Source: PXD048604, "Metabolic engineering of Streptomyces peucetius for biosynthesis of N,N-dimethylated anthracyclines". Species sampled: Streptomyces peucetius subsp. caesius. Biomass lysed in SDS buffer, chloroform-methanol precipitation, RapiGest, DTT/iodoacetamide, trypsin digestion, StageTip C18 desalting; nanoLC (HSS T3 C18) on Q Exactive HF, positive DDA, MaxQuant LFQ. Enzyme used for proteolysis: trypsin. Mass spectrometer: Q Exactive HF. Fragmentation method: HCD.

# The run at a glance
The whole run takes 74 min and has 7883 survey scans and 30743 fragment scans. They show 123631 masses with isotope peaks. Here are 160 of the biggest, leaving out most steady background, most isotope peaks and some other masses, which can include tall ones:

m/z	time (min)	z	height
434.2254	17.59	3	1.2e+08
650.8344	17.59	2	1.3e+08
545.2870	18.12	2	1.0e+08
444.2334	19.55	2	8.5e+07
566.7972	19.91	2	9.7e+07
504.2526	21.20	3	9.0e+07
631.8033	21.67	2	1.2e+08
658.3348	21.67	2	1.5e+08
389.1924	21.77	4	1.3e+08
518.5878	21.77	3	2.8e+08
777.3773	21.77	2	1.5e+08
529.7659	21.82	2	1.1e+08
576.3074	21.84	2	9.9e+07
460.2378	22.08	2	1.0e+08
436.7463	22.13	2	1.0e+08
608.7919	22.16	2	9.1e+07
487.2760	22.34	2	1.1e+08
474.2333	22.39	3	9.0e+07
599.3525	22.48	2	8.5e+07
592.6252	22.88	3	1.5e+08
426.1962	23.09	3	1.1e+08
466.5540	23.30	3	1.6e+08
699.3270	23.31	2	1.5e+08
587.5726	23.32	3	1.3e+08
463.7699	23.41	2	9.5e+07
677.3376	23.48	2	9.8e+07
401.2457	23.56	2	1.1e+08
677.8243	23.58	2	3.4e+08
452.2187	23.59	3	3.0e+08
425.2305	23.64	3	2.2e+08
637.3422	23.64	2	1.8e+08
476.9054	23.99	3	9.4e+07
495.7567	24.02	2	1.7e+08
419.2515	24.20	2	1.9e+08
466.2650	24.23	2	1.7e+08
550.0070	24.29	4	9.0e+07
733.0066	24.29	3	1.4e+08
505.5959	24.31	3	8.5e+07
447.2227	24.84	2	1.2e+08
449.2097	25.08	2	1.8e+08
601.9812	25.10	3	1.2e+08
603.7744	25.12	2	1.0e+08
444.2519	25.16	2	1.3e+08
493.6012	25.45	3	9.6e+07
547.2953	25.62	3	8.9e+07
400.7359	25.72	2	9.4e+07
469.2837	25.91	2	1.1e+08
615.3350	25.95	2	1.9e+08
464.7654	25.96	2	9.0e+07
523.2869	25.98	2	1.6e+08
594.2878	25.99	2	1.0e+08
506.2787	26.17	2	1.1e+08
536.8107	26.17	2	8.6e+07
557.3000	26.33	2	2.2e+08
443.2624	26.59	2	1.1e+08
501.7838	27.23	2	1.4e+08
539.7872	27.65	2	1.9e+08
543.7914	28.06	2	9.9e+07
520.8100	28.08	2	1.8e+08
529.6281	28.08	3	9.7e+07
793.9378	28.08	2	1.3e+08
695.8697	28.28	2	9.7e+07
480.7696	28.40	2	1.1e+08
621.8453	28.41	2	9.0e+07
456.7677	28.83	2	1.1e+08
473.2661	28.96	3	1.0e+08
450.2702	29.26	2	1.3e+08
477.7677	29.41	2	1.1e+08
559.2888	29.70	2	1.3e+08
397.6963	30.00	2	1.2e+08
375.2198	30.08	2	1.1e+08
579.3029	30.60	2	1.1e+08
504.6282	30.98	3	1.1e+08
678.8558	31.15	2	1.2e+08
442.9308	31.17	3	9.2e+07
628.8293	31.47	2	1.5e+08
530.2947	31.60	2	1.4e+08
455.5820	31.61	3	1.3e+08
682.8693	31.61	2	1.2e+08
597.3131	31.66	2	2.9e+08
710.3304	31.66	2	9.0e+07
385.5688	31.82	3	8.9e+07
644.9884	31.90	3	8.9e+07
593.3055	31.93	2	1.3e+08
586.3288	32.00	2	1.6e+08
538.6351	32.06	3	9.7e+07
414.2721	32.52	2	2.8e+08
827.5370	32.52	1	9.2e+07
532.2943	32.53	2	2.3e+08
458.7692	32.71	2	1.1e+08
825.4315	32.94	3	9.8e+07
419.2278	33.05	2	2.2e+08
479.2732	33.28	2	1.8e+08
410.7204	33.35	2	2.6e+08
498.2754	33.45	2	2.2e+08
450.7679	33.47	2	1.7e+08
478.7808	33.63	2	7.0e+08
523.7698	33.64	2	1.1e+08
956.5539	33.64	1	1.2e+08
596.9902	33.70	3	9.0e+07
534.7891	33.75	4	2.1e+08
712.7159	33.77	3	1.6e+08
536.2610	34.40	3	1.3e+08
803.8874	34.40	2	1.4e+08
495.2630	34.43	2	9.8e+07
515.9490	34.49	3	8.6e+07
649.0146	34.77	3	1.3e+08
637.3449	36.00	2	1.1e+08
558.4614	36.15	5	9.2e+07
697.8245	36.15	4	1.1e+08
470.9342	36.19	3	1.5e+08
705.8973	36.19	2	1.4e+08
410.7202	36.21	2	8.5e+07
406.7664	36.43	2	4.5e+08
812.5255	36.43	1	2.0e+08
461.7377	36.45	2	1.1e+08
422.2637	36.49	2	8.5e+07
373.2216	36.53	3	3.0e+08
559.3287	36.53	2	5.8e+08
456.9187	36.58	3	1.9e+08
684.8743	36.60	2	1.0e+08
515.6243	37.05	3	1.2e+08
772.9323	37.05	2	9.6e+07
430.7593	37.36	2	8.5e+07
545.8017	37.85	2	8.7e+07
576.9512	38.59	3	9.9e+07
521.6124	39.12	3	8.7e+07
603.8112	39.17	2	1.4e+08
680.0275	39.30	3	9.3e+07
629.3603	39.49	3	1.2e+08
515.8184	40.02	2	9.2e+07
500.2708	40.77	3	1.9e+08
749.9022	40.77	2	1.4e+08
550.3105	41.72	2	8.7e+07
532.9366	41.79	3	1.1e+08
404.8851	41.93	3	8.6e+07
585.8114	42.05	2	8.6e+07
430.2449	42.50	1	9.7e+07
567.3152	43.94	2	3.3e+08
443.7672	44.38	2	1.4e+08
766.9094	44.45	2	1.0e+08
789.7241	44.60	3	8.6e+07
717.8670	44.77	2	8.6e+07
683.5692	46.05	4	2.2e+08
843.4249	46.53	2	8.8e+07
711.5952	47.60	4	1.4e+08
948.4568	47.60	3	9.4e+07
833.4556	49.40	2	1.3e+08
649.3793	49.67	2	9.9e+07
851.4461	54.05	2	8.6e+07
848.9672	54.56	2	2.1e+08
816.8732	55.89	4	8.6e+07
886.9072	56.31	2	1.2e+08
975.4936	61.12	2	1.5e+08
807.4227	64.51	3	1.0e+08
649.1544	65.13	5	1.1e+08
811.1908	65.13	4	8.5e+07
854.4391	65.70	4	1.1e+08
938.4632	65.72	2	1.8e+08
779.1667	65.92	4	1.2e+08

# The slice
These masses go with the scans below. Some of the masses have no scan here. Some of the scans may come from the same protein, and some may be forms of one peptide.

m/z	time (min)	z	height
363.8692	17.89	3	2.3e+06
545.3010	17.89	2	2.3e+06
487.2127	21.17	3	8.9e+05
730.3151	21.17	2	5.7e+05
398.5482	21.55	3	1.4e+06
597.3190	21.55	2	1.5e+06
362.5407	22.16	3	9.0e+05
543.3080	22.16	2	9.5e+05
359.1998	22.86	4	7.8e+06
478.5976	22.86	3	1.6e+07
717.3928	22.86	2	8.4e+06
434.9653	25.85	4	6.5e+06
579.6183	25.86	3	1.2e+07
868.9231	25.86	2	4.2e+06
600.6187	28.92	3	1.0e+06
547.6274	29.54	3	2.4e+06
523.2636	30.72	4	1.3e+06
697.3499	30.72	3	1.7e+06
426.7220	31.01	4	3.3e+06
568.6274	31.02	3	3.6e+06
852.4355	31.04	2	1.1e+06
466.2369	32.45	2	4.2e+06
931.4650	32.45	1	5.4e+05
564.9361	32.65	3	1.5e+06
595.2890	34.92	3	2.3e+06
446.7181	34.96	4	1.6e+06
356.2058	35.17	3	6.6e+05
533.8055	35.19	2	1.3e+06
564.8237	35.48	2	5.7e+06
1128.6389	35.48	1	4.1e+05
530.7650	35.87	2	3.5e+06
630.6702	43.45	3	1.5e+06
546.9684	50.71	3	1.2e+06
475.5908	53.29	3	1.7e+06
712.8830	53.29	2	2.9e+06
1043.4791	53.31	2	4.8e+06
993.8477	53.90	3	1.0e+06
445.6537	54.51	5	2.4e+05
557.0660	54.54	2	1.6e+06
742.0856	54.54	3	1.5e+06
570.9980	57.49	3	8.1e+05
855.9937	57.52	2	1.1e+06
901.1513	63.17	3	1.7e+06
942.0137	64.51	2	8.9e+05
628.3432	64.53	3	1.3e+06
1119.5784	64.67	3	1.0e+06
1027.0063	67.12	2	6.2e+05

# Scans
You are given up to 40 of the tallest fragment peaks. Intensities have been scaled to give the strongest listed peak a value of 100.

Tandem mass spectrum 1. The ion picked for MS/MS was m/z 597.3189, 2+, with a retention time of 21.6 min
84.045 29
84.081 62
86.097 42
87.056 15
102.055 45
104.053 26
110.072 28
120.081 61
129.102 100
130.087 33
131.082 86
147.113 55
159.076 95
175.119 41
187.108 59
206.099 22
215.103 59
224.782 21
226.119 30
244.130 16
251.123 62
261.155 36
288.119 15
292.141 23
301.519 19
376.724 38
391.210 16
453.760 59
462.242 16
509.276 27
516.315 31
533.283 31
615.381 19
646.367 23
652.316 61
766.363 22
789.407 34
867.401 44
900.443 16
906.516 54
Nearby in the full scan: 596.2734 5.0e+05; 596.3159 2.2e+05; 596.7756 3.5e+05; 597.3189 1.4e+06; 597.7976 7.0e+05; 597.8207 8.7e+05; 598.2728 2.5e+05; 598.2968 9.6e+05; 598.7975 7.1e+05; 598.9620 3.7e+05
Matched peaks:
147.113: y1
261.155: y2
516.315: y5
615.381: y6
376.724: y7²⁺
906.516: y9
453.760: y9²⁺
159.076: b2
288.119: b3
129.102: y1-H2O
130.087: y1-NH3
244.130: y2-NH3
509.276: y10-H2O²⁺
131.082: a2
292.141: PGH internal
391.210: PGHV internal
462.242: PGHVA internal
533.283: PGHVAA internal
84.045: immonium E-H2O
84.081: immonium K-NH3
86.097: immonium L/I
87.056: immonium N
102.055: immonium E
110.072: immonium H
Call: SAEPGHVAALNK
Reliability: very strong
From: Nicotinate-nucleotide--dimethylbenzimidazole phosphoribosyltransferase (cobT, A0ABY6I4E2)

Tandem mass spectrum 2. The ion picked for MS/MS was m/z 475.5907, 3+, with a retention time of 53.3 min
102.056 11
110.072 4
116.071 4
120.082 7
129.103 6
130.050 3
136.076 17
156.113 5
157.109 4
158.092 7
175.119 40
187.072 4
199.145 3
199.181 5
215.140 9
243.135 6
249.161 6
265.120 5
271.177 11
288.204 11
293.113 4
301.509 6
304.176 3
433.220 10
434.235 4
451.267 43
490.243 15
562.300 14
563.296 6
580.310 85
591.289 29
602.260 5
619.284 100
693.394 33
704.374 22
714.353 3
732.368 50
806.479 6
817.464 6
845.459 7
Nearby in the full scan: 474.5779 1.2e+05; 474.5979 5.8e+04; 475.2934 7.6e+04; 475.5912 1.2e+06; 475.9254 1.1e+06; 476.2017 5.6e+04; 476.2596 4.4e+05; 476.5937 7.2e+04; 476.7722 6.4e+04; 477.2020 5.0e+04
Matched peaks:
175.119: y1
288.204: y2
451.267: y3
580.310: y4
693.394: y5
806.479: y6
304.176: b2
433.220: b3
490.243: b4
619.284: b5
732.368: b6
845.459: b7
157.109: y1-H2O
158.092: y1-NH3
271.177: y2-NH3
562.300: y4-H2O
602.260: b5-NH3
714.353: b6-H2O
591.289: a5
704.374: a6
817.464: a7
187.072: EG internal
215.140: EL-CO internal
243.135: EL internal
265.120: EY-CO internal
293.113: EY internal
102.056: immonium E
120.082: immonium F
136.076: immonium Y
Call: RFEGELLEYLR
Reliability: very strong

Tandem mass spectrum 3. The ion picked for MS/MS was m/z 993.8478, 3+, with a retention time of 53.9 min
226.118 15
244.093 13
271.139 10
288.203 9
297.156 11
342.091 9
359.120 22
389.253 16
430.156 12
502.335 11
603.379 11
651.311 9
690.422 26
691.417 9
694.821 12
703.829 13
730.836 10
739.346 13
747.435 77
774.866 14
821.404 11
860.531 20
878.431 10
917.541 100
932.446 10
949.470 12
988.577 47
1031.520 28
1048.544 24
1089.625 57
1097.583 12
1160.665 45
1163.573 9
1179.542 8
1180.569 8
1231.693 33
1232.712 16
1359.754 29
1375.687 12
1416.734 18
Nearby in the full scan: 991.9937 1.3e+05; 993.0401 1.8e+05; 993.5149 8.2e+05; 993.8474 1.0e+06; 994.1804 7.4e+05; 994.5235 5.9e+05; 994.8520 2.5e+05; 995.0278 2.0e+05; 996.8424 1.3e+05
Matched peaks:
288.203: y2
389.253: y3
502.335: y4
603.379: y5
690.422: y6
747.435: y7
860.531: y8
917.541: y9
988.577: y10
1089.625: y11
1160.665: y12
1231.693: y13
1359.754: y15
878.431: b8
949.470: b9
1048.544: b10
1163.573: b11
703.829: b13²⁺
739.346: b14²⁺
774.866: b15²⁺
1416.734: y30-H2O²⁺
932.446: b9-NH3
1031.520: b10-NH3
694.821: b13-H2O²⁺
730.836: b14-NH3²⁺
244.093: DQ internal
271.139: AAAG internal
359.120: DQD internal
430.156: DQDA internal
Call: QVAVDHVEAVDQDAAAGAAATAGLGSTLTLR selected as M+1
Reliability: very strong

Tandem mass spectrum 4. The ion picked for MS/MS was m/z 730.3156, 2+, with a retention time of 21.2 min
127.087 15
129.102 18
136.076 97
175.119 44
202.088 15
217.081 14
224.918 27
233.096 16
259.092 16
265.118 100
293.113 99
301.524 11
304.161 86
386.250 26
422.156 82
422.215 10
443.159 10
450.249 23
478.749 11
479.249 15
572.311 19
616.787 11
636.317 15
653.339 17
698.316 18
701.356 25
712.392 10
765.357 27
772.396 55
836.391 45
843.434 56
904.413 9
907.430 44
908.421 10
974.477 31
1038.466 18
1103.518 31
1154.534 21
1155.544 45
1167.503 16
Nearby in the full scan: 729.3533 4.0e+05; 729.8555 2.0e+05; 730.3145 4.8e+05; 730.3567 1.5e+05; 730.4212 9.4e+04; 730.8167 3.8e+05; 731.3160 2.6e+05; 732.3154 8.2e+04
Matched peaks:
175.119: y1
450.249: y3
636.317: y5
765.357: y6
836.391: y7
907.430: y8
1038.466: y9
1167.503: y10
293.113: b2
422.156: b3
386.250: y3-CH4SO
572.311: y5-CH4SO
701.356: y6-CH4SO
772.396: y7-CH4SO
843.434: y8-CH4SO
974.477: y9-CH4SO
1103.518: y10-CH4SO
265.118: a2
698.316: precursor-CH4SO²⁺
259.092: EE internal
136.076: immonium Y
Call: YEEMAAEADKM[+15.9949]R
Reliability: very strong
From: Energy-dependent translational throttle protein EttA (ettA, A0ABY6I5B5)

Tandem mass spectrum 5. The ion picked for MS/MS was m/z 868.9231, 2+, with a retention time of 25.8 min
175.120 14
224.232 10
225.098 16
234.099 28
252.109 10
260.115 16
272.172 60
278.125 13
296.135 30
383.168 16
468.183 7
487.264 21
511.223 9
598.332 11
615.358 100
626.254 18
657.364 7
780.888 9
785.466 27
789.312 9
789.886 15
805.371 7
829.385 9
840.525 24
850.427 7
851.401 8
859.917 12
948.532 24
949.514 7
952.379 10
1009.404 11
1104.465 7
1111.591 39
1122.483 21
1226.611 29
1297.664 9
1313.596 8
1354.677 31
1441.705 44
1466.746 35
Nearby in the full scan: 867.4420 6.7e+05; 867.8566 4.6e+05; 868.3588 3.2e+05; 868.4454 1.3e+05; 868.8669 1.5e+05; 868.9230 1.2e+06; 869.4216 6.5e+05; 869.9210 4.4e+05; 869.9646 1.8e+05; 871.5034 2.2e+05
Matched peaks:
615.358: y6
785.466: y8
948.532: y9
1111.591: y10
1226.611: y11
1297.664: y12
1354.677: y13
1441.705: y14
789.886: y15²⁺
296.135: b3
383.168: b4
511.223: b6
626.254: b7
789.312: b8
952.379: b9
1009.404: b10
1122.483: b11
598.332: y6-NH3
780.888: y15-H2O²⁺
278.125: b3-H2O
1104.465: b11-H2O
859.917: precursor-H2O²⁺
225.098: HS internal
Call: GTHSGADYYGIPASGRK
Reliability: very strong

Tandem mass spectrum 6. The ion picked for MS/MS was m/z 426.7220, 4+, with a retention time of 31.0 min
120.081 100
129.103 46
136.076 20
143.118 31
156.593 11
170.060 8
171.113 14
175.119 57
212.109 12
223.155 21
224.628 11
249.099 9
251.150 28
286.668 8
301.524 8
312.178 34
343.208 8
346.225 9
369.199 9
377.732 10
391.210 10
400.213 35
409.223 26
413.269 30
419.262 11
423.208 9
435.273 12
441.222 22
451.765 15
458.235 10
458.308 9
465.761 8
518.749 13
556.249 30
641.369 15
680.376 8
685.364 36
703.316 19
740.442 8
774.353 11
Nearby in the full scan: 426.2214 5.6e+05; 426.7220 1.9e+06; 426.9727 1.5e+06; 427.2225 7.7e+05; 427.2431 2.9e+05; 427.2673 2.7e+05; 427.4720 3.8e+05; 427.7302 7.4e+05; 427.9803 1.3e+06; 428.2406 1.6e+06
Matched peaks:
175.119: y1
312.178: y2
156.593: y2²⁺
441.222: y3
556.249: y4
703.316: y5
774.353: y6
251.150: b2
435.273: b4
286.668: b5²⁺
409.223: b8²⁺
465.761: b9²⁺
423.208: y3-H2O
212.109: y3-H2O²⁺
346.225: b3-H2O
400.213: b8-H2O²⁺
223.155: a2
143.118: GL-CO internal
171.113: GL internal
120.081: immonium F
Call: HLLAHTSGLAFDEHR
Reliability: very strong
From: Beta-lactamase family protein (OGH68_10790, A0ABY6I4M3)

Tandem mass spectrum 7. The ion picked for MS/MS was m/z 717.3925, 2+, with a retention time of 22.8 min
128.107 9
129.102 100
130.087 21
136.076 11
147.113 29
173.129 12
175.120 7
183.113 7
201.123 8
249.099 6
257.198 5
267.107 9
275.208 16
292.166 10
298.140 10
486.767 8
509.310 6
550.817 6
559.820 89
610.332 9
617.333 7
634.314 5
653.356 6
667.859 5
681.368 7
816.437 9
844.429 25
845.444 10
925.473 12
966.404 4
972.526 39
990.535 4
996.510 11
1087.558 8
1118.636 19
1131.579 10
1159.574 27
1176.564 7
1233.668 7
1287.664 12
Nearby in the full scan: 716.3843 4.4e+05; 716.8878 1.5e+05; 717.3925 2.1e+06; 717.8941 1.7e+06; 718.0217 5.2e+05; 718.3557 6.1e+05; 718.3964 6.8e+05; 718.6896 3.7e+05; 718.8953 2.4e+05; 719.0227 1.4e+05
Matched peaks:
147.113: y1
275.208: y2
509.310: y4
1118.636: y10
559.820: y10²⁺
1233.668: y11
617.333: y11²⁺
667.859: y12²⁺
201.123: b2
925.473: b9
996.510: b10
1159.574: b11
1287.664: b12
129.102: y1-H2O
130.087: y1-NH3
257.198: y2-H2O
550.817: y10-H2O²⁺
183.113: b2-H2O
298.140: b3-H2O
173.129: a2
1131.579: a11
292.166: YK internal
610.332: PAGRVE internal
136.076: immonium Y
Call: VTDPAGRVEAYKK
Reliability: very strong

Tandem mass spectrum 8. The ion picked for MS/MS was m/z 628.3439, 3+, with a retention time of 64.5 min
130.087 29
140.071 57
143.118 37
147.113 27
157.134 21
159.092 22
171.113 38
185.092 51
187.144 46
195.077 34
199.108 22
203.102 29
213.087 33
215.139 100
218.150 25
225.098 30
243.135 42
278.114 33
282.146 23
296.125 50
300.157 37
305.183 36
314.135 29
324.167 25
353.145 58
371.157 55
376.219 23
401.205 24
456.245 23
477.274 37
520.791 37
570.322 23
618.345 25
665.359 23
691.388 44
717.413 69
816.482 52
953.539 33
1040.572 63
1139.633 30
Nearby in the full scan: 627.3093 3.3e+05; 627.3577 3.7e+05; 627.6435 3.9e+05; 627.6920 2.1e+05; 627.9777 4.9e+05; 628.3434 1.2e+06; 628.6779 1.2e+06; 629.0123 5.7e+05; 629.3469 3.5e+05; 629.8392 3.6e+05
Matched peaks:
147.113: y1
218.150: y2
305.183: y3
376.219: y4
618.345: y6
717.413: y7
816.482: y8
953.539: y9
477.274: y9²⁺
1040.572: y10
520.791: y10²⁺
1139.633: y11
570.322: y11²⁺
691.388: y13²⁺
130.087: y1-NH3
213.087: b2-H2O
314.135: b3-H2O
371.157: b4-H2O
203.102: a2
143.118: GI-CO internal
171.113: GI internal
215.139: IE-CO internal
225.098: SH internal
243.135: IE internal
282.146: GIE-H2O internal
300.157: GIE internal
324.167: VSH internal
401.205: TGIE internal
Call: ETTGIEIVSHVVELASAK
Reliability: very strong

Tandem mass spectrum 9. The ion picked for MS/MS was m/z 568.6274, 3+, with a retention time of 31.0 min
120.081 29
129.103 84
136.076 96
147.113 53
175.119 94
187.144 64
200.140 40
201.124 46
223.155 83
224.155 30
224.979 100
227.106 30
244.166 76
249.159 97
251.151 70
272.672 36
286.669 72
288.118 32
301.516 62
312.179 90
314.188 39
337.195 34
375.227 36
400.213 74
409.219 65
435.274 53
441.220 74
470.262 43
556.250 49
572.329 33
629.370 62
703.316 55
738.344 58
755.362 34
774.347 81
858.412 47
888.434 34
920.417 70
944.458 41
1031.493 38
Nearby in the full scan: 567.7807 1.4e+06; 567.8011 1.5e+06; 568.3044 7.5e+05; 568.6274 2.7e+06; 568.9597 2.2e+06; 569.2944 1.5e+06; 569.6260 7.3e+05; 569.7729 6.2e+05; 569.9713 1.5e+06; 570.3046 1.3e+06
Same neutral mass as scan 6, at another charge and at about the same time. Recurring here: scan 6's b5²⁺, b8²⁺, y1, y2, y3, y4, y5 and y6.
Matched peaks:
175.119: y1
312.179: y2
441.220: y3
556.250: y4
703.316: y5
774.347: y6
944.458: y8
1031.493: y9
251.151: b2
435.274: b4
572.329: b5
286.669: b5²⁺
337.195: b6²⁺
409.219: b8²⁺
400.213: b8-H2O²⁺
223.155: a2
120.081: immonium F
Call: HLLAHTSGLAFDEHR
Reliability: very strong
From: Beta-lactamase family protein (OGH68_10790, A0ABY6I4M3)

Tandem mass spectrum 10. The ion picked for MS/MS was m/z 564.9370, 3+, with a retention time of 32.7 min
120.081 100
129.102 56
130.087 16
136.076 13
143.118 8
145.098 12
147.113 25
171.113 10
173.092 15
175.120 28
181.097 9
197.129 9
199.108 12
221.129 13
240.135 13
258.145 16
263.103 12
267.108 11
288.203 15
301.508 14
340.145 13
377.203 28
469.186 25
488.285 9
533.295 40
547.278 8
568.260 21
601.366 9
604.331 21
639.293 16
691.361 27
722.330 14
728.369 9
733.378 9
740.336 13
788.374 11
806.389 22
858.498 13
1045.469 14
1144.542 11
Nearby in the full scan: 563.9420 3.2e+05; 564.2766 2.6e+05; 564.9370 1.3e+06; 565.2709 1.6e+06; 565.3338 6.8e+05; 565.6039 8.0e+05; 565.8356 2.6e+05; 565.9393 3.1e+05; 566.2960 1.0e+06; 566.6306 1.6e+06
Matched peaks:
147.113: y1
377.203: y3
533.295: y5
604.331: y6
691.361: y7
806.389: y8
340.145: b3
469.186: b4
568.260: b5
639.293: b6
740.336: b7
129.102: y1-H2O
130.087: y1-NH3
258.145: y2-H2O
788.374: y8-H2O
722.330: b7-H2O
143.118: VA-CO internal
145.098: AT-CO internal
171.113: VA internal
173.092: AT internal
263.103: FD internal
267.108: HE internal
120.081: immonium F
Call: AMHEVATFDSAGVTEK
Reliability: very strong
From: Nicotinate-nucleotide--dimethylbenzimidazole phosphoribosyltransferase (cobT, A0ABY6I4E2)

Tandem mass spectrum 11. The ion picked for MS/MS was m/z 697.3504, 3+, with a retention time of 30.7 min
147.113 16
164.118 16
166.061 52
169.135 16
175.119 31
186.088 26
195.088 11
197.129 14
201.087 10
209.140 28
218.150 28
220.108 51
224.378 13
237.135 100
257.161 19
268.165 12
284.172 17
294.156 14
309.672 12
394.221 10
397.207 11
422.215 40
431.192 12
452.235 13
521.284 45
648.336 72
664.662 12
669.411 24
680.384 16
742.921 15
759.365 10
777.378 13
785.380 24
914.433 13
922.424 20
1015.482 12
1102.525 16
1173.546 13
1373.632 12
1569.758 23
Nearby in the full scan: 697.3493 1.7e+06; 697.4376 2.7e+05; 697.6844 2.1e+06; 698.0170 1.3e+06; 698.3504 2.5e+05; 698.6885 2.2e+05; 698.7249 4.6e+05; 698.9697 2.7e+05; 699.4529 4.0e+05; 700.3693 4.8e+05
Matched peaks:
147.113: y1
218.150: y2
648.336: y6
777.378: y7
914.433: y8
1015.482: y9
1102.525: y10
1173.546: y11
1373.632: y13
1569.758: y15
785.380: y15²⁺
237.135: b2
294.156: b3
422.215: b5
521.284: b6
309.672: b7²⁺
759.365: y7-H2O
209.140: a2
394.221: a5
169.135: VP-CO internal
186.088: GGA internal
195.088: HG internal
197.129: VP internal
201.087: AE internal
268.165: AVP internal
397.207: PVAE internal
431.192: EPGF internal
Call: VHGGAVPVAEASTHEPGFEAK
Reliability: very strong

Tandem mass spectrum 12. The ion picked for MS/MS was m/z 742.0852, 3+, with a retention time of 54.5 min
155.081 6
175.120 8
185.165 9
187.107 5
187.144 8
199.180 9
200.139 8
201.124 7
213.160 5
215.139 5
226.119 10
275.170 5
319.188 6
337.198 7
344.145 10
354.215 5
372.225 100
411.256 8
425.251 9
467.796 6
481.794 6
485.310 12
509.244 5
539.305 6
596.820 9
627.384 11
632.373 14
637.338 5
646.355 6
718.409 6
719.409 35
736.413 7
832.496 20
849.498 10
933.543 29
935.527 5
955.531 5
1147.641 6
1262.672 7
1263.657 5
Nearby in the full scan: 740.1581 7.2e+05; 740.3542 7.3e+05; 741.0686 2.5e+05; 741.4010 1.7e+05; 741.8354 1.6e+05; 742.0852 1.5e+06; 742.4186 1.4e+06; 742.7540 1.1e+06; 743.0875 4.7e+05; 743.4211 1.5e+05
Matched peaks:
275.170: y3
372.225: y4
485.310: y5
632.373: y6
719.409: y7
832.496: y8
933.543: y9
1147.641: y11
1262.672: y12
200.139: b2
337.198: b3
509.244: b5
637.338: b6
736.413: b7
849.498: b8
425.251: b8²⁺
481.794: b9²⁺
539.305: b10²⁺
596.820: b11²⁺
646.355: b12²⁺
201.124: y2-NH3
354.215: y4-H2O
935.527: y18-H2O²⁺
319.188: b3-H2O
718.409: b7-H2O
155.081: PG internal
185.165: VI-CO internal
187.144: TL-CO internal
213.160: VI internal
215.139: TL internal
226.119: PGA internal
344.145: LDD internal
Call: KAHGDKVILDDVTLSFLPGAK
Reliability: very strong
From: Energy-dependent translational throttle protein EttA (ettA, A0ABY6I5B5)

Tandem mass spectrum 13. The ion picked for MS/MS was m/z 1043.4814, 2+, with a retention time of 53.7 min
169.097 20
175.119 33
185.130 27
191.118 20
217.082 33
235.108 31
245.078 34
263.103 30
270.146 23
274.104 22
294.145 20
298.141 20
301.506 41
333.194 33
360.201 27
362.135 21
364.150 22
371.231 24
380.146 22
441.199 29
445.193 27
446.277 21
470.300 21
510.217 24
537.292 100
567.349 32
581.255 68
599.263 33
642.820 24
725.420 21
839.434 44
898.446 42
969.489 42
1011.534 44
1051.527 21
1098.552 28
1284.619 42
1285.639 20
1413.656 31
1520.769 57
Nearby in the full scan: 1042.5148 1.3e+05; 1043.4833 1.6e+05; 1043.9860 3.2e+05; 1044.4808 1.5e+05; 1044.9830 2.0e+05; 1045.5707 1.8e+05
Matched peaks:
294.145: y3
510.217: y5
445.193: b4
898.446: b8
1011.534: b9
1098.552: b10
1284.619: b12
642.820: b12²⁺
1413.656: b13
169.097: b2-H2O
298.141: b3-H2O
274.104: SAD internal
362.135: YTD-H2O internal
364.150: TDF internal
380.146: YTD internal
567.349: PKDLL internal
Call: VSEEPKDLLSADEYTDFAG
Reliability: strong

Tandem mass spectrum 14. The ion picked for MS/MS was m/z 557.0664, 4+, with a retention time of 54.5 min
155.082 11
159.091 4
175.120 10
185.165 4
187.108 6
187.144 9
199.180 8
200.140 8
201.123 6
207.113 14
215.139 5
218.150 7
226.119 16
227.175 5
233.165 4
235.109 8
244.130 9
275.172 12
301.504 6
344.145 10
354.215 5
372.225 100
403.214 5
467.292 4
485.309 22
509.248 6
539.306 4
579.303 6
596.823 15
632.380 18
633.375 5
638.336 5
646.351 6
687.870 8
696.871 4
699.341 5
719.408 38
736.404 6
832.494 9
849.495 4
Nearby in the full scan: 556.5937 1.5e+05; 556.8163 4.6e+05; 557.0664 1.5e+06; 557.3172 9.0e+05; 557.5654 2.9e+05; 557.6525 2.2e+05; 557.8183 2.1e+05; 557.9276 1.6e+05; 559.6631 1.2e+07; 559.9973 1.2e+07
Matched peaks:
218.150: y2
275.172: y3
372.225: y4
485.309: y5
632.380: y6
719.408: y7
832.494: y8
200.140: b2
509.248: b5
736.404: b7
849.495: b8
539.306: b10²⁺
596.823: b11²⁺
646.351: b12²⁺
201.123: y2-NH3
354.215: y4-H2O
687.870: b13-H2O²⁺
155.082: PG internal
187.144: TL-CO internal
199.180: IL-CO internal
207.113: SF-CO internal
215.139: TL internal
226.119: PGA internal
227.175: IL internal
235.109: SF internal
244.130: DK internal
344.145: LDD internal
Call: KAHGDKVILDDVTLSFLPGAK selected as M+1
Reliability: very strong
From: Energy-dependent translational throttle protein EttA (ettA, A0ABY6I5B5)

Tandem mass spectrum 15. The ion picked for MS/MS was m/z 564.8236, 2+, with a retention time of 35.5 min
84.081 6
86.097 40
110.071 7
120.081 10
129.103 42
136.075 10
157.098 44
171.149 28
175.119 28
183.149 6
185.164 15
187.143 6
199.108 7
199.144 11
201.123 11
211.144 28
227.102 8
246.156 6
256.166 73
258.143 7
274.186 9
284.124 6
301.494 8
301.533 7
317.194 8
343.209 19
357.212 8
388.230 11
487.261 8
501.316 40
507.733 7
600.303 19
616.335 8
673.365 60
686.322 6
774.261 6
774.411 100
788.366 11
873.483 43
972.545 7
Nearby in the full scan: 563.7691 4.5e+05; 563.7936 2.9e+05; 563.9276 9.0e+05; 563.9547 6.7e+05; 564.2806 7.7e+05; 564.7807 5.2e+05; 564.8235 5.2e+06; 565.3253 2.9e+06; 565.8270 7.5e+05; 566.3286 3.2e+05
Matched peaks:
175.119: y1
246.156: y2
317.194: y3
388.230: y4
501.316: y5
616.335: y6
673.365: y7
774.411: y8
873.483: y9
972.545: y10
157.098: b2
256.166: b3
129.103: a2
171.149: VV-CO internal
199.144: VV internal
201.123: VT internal
258.143: VTG internal
357.212: VVTG internal
86.097: immonium L/I
Call: GVVVTGDLAAAR
Reliability: very strong

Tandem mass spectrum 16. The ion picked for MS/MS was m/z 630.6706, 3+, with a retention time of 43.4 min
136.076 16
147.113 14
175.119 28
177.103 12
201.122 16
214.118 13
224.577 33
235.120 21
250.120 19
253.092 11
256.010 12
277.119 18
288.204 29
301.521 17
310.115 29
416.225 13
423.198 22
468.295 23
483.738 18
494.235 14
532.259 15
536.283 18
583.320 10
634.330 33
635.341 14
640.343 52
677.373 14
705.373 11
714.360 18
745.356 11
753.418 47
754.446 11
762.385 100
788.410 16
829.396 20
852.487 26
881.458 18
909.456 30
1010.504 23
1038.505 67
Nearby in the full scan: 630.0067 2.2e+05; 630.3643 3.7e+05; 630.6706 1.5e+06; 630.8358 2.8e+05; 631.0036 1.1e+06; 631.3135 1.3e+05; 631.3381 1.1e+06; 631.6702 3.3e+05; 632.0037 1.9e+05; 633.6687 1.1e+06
Matched peaks:
147.113: y1
468.295: y4
583.320: y5
640.343: y6
753.418: y7
852.487: y8
634.330: b5
705.373: b6
762.385: b7
909.456: b8
1038.505: b9
201.122: y2-NH3
416.225: b3-NH3
745.356: b7-NH3
677.373: a6
881.458: a8
1010.504: a9
253.092: DH internal
277.119: FE internal
310.115: GDH internal
423.198: LGDH internal
136.076: immonium Y
Call: RLYSNAGFEVLGDHIAK
Reliability: very strong
From: Beta-lactamase family protein (OGH68_10790, A0ABY6I4M3)

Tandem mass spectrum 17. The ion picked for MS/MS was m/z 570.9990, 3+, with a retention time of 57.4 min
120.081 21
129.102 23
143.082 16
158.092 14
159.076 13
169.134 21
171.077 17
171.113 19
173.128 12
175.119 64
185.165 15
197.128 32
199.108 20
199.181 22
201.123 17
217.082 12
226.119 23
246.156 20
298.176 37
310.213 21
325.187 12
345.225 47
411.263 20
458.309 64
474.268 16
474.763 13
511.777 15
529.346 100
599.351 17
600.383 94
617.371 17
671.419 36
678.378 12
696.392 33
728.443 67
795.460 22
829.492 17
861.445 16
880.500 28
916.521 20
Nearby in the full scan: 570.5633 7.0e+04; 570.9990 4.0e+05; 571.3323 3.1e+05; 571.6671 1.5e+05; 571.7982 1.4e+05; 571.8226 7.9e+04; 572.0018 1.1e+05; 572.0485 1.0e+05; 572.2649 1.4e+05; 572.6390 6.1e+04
Matched peaks:
175.119: y1
246.156: y2
345.225: y3
458.309: y4
529.346: y5
600.383: y6
671.419: y7
728.443: y8
829.492: y9
916.521: y10
199.108: b2
298.176: b3
411.263: b4
696.392: b7
795.460: b8
158.092: y1-NH3
678.378: b7-H2O
171.113: a2
143.082: AA internal
159.076: TG internal
169.134: PV-CO internal
197.128: PV internal
310.213: PVI internal
Call: TPVILDGVSTGAAALVAR
Reliability: very strong
From: Nicotinate-nucleotide--dimethylbenzimidazole phosphoribosyltransferase (cobT, A0ABY6I4E2)

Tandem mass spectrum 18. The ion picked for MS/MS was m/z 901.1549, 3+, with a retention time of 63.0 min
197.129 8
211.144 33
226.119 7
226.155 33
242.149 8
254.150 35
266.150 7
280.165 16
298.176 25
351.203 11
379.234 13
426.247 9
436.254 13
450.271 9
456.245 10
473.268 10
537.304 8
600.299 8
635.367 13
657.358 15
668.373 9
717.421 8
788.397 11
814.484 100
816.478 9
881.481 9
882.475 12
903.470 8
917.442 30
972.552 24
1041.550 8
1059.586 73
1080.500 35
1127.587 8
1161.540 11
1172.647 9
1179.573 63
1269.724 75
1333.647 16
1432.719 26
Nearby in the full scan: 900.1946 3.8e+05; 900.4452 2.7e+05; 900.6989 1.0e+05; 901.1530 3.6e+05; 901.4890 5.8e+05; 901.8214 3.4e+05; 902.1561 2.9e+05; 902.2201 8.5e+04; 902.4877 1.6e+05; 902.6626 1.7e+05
Matched peaks:
436.254: y4
814.484: y8
972.552: y10
1059.586: y11
1269.724: y13
635.367: y13²⁺
657.358: b6
788.397: b7
917.442: b8
1080.500: b9
1179.573: b10
1333.647: b12
1432.719: b13
197.129: VP internal
211.144: PI internal
254.150: VPG internal
266.150: PPA internal
280.165: PIS-H2O internal
298.176: PIS internal
351.203: PGVP internal
379.234: PPAI internal
450.271: PPAIA internal
456.245: PISAS internal
Call: KANETIMEYVPGVPISASPPAIAFAK
Reliability: strong

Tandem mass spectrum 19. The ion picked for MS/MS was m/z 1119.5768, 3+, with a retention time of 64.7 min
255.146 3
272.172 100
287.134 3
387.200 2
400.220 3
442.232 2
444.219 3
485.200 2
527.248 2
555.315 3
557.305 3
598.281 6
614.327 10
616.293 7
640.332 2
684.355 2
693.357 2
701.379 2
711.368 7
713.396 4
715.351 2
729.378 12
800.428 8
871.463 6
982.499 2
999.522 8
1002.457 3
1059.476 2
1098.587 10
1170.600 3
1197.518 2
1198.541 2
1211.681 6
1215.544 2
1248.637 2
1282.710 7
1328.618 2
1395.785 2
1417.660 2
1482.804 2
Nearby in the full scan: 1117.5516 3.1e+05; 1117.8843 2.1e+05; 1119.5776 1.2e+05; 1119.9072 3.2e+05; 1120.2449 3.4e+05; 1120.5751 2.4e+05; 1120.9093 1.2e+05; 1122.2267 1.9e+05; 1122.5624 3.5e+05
Matched peaks:
272.172: y2
387.200: y3
444.219: y4
557.305: y5
614.327: y6
713.396: y7
800.428: y8
871.463: y9
999.522: y10
1098.587: y11
1211.681: y12
1282.710: y13
1395.785: y14
400.220: b5
616.293: b7
729.378: b8
1170.600: b13
255.146: y2-NH3
982.499: y10-NH3
598.281: b7-H2O
711.368: b8-H2O
701.379: a8
287.134: QAS internal
442.232: PSTGV internal
555.315: PSTGVL internal
Call: LSGAASELPSTGVLC[+57.0215]TAN[+0.9840]GSSIAIVQASVGLGDPR
Reliability: moderate
Other candidates: LSGAASELPSTGVLC[+57.0215]TANGSSIAIVQASVGLGDPR selected as M+1, very weak
The extra dalton could be deamidation or an isotope peak.

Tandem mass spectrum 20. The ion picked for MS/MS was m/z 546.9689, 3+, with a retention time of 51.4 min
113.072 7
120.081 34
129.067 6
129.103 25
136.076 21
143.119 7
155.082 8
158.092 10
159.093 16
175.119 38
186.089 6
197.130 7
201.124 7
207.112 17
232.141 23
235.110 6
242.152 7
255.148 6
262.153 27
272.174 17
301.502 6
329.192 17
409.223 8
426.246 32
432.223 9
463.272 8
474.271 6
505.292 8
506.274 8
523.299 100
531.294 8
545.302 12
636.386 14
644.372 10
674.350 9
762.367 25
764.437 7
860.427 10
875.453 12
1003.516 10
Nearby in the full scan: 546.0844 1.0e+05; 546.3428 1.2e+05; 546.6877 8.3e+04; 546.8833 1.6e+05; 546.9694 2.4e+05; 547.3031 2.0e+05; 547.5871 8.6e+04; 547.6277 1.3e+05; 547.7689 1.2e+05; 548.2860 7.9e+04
Matched peaks:
175.119: y1
272.174: y2
329.192: y3
426.246: y4
523.299: y5
262.153: y5²⁺
636.386: y6
764.437: y7
762.367: b6
875.453: b7
1003.516: b8
158.092: y1-NH3
255.148: y2-NH3
409.223: y4-NH3
506.274: y5-NH3
155.082: PG internal
242.152: IQ internal
120.081: immonium F
Call: KLDFEEIQIPPGPR
Reliability: very strong
From: Energy-dependent translational throttle protein EttA (ettA, A0ABY6I5B5)

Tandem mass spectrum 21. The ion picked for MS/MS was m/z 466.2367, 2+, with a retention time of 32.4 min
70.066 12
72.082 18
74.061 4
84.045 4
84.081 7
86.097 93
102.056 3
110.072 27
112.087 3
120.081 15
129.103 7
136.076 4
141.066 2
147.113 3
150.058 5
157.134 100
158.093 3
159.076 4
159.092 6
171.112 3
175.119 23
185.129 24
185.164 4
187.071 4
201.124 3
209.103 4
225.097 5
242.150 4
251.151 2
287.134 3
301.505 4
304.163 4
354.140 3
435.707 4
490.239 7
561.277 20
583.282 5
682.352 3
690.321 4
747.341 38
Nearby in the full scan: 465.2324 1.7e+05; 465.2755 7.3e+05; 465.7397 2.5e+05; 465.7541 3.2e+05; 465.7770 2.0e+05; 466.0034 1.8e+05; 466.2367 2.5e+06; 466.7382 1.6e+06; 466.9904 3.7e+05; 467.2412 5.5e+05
Matched peaks:
175.119: y1
304.163: y2
490.239: y3
561.277: y4
690.321: y5
747.341: y6
185.129: b2
242.150: b3
158.093: y1-NH3
287.134: y2-NH3
157.134: a2
159.076: GE-CO internal
171.112: LG internal
187.071: GE internal
84.045: immonium E-H2O
86.097: immonium L/I
102.056: immonium E
112.087: immonium R-NH3
159.092: immonium W
Call: ALGEAWER
Reliability: very strong
From: Nicotinate-nucleotide--dimethylbenzimidazole phosphoribosyltransferase (cobT, A0ABY6I4E2)

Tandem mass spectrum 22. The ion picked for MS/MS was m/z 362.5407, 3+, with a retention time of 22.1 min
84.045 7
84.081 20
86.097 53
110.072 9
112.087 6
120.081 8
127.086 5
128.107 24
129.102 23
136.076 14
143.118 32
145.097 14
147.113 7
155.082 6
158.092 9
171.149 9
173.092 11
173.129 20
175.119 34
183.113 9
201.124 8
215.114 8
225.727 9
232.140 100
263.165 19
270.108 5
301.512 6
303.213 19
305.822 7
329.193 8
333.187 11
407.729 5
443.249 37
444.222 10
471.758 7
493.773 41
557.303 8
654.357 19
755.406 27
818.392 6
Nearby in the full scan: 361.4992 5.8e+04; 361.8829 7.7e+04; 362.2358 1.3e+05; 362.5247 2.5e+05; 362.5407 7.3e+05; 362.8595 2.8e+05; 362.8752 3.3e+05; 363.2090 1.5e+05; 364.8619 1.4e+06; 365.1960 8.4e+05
Matched peaks:
175.119: y1
232.140: y2
444.222: y4
557.303: y5
407.729: y7²⁺
443.249: y8²⁺
493.773: y9²⁺
201.124: b2
158.092: y1-NH3
215.114: y2-NH3
183.113: b2-H2O
173.129: a2
145.097: TA-CO internal
155.082: TA-H2O internal
173.092: TA internal
270.108: PDG internal
329.193: ATR internal
86.097: immonium L/I
112.087: immonium R-NH3
Call: VTATRLPDGR
Reliability: strong
From: histidine kinase (OGH68_26225, A0ABY6IC99)

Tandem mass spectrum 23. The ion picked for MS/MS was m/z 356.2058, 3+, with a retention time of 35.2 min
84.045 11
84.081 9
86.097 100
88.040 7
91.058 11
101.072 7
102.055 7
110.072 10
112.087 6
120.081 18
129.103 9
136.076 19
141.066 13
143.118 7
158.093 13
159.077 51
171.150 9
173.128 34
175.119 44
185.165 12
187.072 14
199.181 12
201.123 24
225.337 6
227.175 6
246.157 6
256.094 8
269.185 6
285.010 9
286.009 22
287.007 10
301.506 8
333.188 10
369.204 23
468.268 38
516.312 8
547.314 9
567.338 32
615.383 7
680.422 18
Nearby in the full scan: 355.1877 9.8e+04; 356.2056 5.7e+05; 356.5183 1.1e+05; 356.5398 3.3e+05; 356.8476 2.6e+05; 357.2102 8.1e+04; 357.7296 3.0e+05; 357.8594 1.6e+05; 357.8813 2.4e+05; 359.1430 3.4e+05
Matched peaks:
175.119: y1
369.204: y3
468.268: y4
567.338: y5
680.422: y6
187.072: b2
158.093: y1-NH3
256.094: b3-H2O
88.040: a1
159.077: a2
173.128: SL-CO internal
199.181: LL-CO internal
201.123: SL internal
227.175: LL internal
86.097: immonium L/I
110.072: immonium H
112.087: immonium R-NH3
Call: DASLLVVGHR
Reliability: very strong

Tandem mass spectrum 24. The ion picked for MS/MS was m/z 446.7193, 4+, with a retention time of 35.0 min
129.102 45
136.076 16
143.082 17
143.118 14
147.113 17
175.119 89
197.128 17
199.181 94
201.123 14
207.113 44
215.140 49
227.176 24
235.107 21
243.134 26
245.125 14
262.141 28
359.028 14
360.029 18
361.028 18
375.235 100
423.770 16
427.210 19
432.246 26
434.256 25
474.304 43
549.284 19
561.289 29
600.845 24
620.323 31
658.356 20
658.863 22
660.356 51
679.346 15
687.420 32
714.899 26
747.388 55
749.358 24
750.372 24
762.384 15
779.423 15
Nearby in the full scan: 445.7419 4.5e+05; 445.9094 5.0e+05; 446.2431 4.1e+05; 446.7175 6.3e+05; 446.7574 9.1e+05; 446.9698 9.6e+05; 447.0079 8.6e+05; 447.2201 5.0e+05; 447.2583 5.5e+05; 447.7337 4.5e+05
Matched peaks:
175.119: y1
434.256: y3
549.284: y4
620.323: y5
749.358: y6
762.384: b6
136.076: immonium Y
Call: LARYEEMAAEADKMR
Reliability: strong
From: Energy-dependent translational throttle protein EttA (ettA, A0ABY6I5B5)

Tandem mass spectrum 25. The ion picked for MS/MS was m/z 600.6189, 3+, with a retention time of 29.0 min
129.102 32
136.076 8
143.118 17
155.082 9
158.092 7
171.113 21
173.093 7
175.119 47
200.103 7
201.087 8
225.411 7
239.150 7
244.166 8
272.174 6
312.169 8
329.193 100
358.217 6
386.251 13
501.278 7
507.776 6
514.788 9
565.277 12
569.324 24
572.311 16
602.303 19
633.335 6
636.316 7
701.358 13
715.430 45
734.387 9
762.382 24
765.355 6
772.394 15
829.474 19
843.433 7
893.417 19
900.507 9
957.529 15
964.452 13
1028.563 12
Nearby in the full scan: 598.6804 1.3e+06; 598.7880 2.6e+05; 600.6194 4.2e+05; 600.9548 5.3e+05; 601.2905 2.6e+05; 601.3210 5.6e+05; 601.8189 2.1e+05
Against scan 24, this peptide measures about 15.99 Da heavier. Shared peaks include scan 24's b6 and y1. Shifted by that mass: scan 24's y4 to 565.277, y5 to 636.316, y6 to 765.355.
Matched peaks:
175.119: y1
565.277: y4
636.316: y5
765.355: y6
633.335: b5
762.382: b6
893.417: b7
964.452: b8
158.092: y1-NH3
386.251: y3-CH4SO
501.278: y4-CH4SO
572.311: y5-CH4SO
701.358: y6-CH4SO
772.394: y7-CH4SO
843.433: y8-CH4SO
734.387: a6
136.076: immonium Y
Call: LARYEEMAAEADKM[+15.9949]R
Reliability: very strong
From: Energy-dependent translational throttle protein EttA (ettA, A0ABY6I5B5)

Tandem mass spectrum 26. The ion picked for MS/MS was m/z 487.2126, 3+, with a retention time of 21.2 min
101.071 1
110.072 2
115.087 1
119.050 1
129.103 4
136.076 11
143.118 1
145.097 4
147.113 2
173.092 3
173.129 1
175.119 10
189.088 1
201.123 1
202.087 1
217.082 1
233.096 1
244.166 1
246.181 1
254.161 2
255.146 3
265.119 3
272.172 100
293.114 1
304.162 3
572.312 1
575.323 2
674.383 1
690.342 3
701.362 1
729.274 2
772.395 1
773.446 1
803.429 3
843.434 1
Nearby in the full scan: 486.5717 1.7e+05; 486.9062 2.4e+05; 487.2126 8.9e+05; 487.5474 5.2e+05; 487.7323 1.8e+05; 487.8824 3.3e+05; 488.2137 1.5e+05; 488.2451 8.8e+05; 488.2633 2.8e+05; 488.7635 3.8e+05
Matched peaks:
175.119: y1
293.114: b2
265.119: a2
136.076: immonium Y
Call: YEEM[+15.9949]AAEADKMR
Reliability: very weak
Other candidates: YEEMAAEADKM[+15.9949]R, very weak
Localization is not certain.
From: Energy-dependent translational throttle protein EttA (ettA, A0ABY6I5B5), if the peptide is right

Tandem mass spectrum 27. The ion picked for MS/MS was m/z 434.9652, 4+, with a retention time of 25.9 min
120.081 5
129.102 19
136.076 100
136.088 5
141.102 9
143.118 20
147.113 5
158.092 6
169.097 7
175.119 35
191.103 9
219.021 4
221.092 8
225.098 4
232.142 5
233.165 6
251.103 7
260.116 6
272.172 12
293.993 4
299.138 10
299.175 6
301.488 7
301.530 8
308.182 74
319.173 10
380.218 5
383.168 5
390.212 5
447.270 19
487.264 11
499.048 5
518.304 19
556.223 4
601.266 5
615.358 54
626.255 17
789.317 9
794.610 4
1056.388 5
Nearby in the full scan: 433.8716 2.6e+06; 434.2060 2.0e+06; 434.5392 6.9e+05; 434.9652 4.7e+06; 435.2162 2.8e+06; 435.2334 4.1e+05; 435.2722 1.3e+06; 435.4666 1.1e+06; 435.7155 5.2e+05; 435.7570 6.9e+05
The same neutral mass as scan 5, in a different charge state and at about the same time. The peaks in common include scan 5's b4, b7, b8 and y6.
Matched peaks:
147.113: y1
447.270: y4
518.304: y5
615.358: y6
308.182: y6²⁺
383.168: b4
626.255: b7
789.317: b8
129.102: y1-H2O
299.175: y6-H2O²⁺
601.266: b12-H2O²⁺
141.102: PA-CO internal
169.097: PA internal
221.092: YG internal
225.098: HS internal
136.076: immonium Y
Call: GTHSGADYYGIPASGRK
Reliability: strong

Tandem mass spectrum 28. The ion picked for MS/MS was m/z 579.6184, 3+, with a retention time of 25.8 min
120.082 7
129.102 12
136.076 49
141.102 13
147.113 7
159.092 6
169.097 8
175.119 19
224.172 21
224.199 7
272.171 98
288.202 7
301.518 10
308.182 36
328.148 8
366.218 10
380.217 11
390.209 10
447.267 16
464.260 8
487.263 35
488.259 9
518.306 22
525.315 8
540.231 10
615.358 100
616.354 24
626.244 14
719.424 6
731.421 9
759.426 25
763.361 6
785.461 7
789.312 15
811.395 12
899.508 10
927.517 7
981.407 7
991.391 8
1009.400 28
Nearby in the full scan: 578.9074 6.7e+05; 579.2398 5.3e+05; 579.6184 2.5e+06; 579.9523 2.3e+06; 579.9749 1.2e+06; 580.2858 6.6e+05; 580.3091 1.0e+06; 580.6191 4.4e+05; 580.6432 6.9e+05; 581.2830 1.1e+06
The same neutral mass as scan 27, at another charge and at about the same time. The peaks in common include that scan's b8, y1, y4, y5, y6 and y6²⁺.
Matched peaks:
147.113: y1
447.267: y4
518.306: y5
615.358: y6
308.182: y6²⁺
785.461: y8
789.312: b8
1009.400: b10
129.102: y1-H2O
991.391: b10-H2O
981.407: a10
141.102: PA-CO internal
169.097: PA internal
136.076: immonium Y
Call: GTHSGADYYGIPASGRK
Reliability: very strong
Probably mixed in: SRIPAPHPAPETPDPR, 3+, precursor 579.97. Ions: y1 175.119, y2 272.171, b5 525.315, b7 759.426, y7 811.395, b9 927.517

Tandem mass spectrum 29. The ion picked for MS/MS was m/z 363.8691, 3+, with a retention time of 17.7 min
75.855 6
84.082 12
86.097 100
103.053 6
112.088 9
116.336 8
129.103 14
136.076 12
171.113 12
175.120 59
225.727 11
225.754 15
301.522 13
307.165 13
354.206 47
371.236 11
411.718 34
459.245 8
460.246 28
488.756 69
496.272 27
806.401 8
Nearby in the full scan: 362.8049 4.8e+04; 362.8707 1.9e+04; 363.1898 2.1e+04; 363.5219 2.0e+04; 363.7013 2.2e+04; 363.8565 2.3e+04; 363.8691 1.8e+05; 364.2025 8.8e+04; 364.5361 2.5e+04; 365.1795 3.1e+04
Matched peaks:
175.120: y1
354.206: y6²⁺
411.718: y7²⁺
460.246: y8²⁺
307.165: y8³⁺
488.756: y9²⁺
171.113: b2
86.097: immonium L/I
112.088: immonium R-NH3
Call: LGPDAARPHR
Reliability: very strong
From: Energy-dependent translational throttle protein EttA (ettA, A0ABY6I5B5)

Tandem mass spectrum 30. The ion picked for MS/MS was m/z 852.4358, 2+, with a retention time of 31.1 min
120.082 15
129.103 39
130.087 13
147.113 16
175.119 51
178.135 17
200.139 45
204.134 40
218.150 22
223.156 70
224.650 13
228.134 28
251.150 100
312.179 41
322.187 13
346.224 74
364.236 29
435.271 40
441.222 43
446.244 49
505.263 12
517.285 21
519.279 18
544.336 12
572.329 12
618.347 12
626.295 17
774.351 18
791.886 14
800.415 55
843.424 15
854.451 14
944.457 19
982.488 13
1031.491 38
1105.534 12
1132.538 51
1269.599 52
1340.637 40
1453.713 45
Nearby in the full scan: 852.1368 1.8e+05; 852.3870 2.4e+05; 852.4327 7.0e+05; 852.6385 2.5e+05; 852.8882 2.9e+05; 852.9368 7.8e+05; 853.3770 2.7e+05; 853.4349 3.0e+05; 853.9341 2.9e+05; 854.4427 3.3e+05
The same neutral mass as scan 6, in a different charge state and at about the same time. Recurring here: that scan's b2, b4, y1, y2, y3 and y6.
Matched peaks:
175.119: y1
312.179: y2
441.222: y3
774.351: y6
944.457: y8
1031.491: y9
1132.538: y10
1269.599: y11
1340.637: y12
1453.713: y13
251.150: b2
364.236: b3
435.271: b4
572.329: b5
626.295: y11-H2O²⁺
346.224: b3-H2O
223.156: a2
544.336: a5
843.424: precursor-H2O²⁺
322.187: LAH internal
120.082: immonium F
Call: HLLAHTSGLAFDEHR
Reliability: very strong
From: Beta-lactamase family protein (OGH68_10790, A0ABY6I4M3)

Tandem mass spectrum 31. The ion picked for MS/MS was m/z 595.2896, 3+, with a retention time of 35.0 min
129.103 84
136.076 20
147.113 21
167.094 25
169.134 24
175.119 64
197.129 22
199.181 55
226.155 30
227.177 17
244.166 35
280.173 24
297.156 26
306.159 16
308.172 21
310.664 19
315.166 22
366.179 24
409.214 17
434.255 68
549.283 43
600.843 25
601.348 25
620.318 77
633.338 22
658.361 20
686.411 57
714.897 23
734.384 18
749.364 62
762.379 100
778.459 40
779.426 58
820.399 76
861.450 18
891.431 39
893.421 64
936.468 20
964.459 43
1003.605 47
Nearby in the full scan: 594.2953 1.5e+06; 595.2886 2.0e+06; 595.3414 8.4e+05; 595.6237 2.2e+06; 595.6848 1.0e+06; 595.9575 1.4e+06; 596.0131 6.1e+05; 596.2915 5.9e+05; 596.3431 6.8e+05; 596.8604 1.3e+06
The same neutral mass as scan 24, at another charge and at about the same time. Shared peaks include that scan's b6, y1, y3, y4, y5 and y6.
Matched peaks:
175.119: y1
306.159: y2
434.255: y3
549.283: y4
620.318: y5
310.664: y5²⁺
749.364: y6
820.399: y7
891.431: y8
633.338: b5
762.379: b6
893.421: b7
964.459: b8
366.179: y6-H2O²⁺
734.384: a6
936.468: a8
315.166: ADK internal
136.076: immonium Y
Call: LARYEEMAAEADKMR
Reliability: very strong
From: Energy-dependent translational throttle protein EttA (ettA, A0ABY6I5B5)

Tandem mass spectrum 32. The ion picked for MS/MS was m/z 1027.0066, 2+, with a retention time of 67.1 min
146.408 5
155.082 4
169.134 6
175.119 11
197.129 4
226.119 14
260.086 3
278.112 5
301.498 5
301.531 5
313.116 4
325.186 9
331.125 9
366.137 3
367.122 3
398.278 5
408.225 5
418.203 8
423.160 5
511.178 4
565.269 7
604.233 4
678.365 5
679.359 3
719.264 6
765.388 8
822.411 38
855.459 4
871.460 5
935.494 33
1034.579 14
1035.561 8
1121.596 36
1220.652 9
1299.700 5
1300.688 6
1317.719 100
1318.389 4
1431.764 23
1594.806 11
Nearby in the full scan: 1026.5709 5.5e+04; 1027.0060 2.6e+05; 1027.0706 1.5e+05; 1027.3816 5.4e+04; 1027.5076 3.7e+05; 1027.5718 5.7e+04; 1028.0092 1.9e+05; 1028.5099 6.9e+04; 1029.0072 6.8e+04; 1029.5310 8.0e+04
Matched peaks:
175.119: y1
418.203: y4
565.269: y5
678.365: y6
765.388: y7
822.411: y8
935.494: y9
1034.579: y10
1121.596: y11
1220.652: y12
1317.719: y13
1431.764: y14
1594.806: y15
1299.700: y13-H2O
1300.688: y13-NH3
604.233: b7-H2O
719.264: b8-NH3
169.134: PV-CO internal
197.129: PV internal
260.086: GSD internal
278.112: YN internal
331.125: AGSD internal
Call: GAAGSDYNPVSVIGSLFGGER
Reliability: very strong
From: Peptidoglycan binding domain-containing protein (OGH68_23955, A0ABY6IB36)

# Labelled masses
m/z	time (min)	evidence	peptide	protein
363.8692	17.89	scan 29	LGPDAARPHR	ettA
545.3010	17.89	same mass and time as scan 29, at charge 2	LGPDAARPHR	ettA
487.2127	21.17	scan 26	YEEM[+15.9949]AAEADKMR (only a guess)	ettA, if the peptide is right
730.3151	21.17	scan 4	YEEMAAEADKM[+15.9949]R	ettA
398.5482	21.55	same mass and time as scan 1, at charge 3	SAEPGHVAALNK	cobT
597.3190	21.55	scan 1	SAEPGHVAALNK	cobT
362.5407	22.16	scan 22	VTATRLPDGR	histidine kinase (A0ABY6IC99)
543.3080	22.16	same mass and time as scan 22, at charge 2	VTATRLPDGR	histidine kinase (A0ABY6IC99)
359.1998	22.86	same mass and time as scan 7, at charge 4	VTDPAGRVEAYKK	-
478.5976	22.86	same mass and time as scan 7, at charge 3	VTDPAGRVEAYKK	-
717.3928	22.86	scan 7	VTDPAGRVEAYKK	-
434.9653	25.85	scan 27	GTHSGADYYGIPASGRK	-
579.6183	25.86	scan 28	GTHSGADYYGIPASGRK	-
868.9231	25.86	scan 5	GTHSGADYYGIPASGRK	-
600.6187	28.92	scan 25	LARYEEMAAEADKM[+15.9949]R	ettA
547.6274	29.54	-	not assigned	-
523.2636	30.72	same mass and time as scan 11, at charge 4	VHGGAVPVAEASTHEPGFEAK	-
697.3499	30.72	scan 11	VHGGAVPVAEASTHEPGFEAK	-
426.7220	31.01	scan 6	HLLAHTSGLAFDEHR	Beta-lactamase family protein (A0ABY6I4M3)
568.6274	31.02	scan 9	HLLAHTSGLAFDEHR	Beta-lactamase family protein (A0ABY6I4M3)
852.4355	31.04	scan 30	HLLAHTSGLAFDEHR	Beta-lactamase family protein (A0ABY6I4M3)
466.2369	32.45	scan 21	ALGEAWER	cobT
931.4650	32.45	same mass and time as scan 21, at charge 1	ALGEAWER	cobT
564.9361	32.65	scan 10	AMHEVATFDSAGVTEK	cobT
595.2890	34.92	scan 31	LARYEEMAAEADKMR	ettA
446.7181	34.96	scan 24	LARYEEMAAEADKMR	ettA
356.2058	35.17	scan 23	DASLLVVGHR	-
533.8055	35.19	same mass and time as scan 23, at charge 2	DASLLVVGHR	-
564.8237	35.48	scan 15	GVVVTGDLAAAR	-
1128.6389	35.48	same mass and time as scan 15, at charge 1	GVVVTGDLAAAR	-
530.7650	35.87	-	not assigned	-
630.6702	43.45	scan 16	RLYSNAGFEVLGDHIAK	Beta-lactamase family protein (A0ABY6I4M3)
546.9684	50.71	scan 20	KLDFEEIQIPPGPR	ettA
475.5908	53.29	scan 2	RFEGELLEYLR	-
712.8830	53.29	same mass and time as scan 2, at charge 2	RFEGELLEYLR	-
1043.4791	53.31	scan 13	VSEEPKDLLSADEYTDFAG	-
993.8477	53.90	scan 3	QVAVDHVEAVDQDAAAGAAATAGLGSTLTLR selected as M+1	-
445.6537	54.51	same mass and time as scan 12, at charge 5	KAHGDKVILDDVTLSFLPGAK	ettA
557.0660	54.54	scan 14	KAHGDKVILDDVTLSFLPGAK selected as M+1	ettA
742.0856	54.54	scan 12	KAHGDKVILDDVTLSFLPGAK	ettA
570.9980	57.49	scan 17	TPVILDGVSTGAAALVAR	cobT
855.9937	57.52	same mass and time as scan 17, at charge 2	TPVILDGVSTGAAALVAR	cobT
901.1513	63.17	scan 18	KANETIMEYVPGVPISASPPAIAFAK	-
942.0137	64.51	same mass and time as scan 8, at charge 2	ETTGIEIVSHVVELASAK	-
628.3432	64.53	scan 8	ETTGIEIVSHVVELASAK	-
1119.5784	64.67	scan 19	LSGAASELPSTGVLC[+57.0215]TAN[+0.9840]GSSIAIVQASVGLGDPR (uncertain)	-
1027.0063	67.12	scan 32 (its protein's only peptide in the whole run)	GAAGSDYNPVSVIGSLFGGER	Peptidoglycan binding domain-containing protein (A0ABY6IB36) (rests on one peptide)

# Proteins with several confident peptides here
- Scans 1, 10, 17 and 21: 4 peptides of Nicotinate-nucleotide--dimethylbenzimidazole phosphoribosyltransferase (cobT, A0ABY6I4E2). These scans cover residues 958-965, 1200-1217, 1233-1244 and 1276-1291 of its 1291 residues.
- Scans 4, 12, 14, 20, 24, 25, 29 and 31: 5 peptides of Energy-dependent translational throttle protein EttA (ettA, A0ABY6I5B5). These scans cover residues 13-33, 288-316 and 536-545 of its 554 residues. Scan 26 may belong here too.
- Scans 6, 9, 16 and 30: 2 peptides of Beta-lactamase family protein (OGH68_10790, A0ABY6I4M3). These scans cover residues 75-89 and 98-114 of its 271 residues.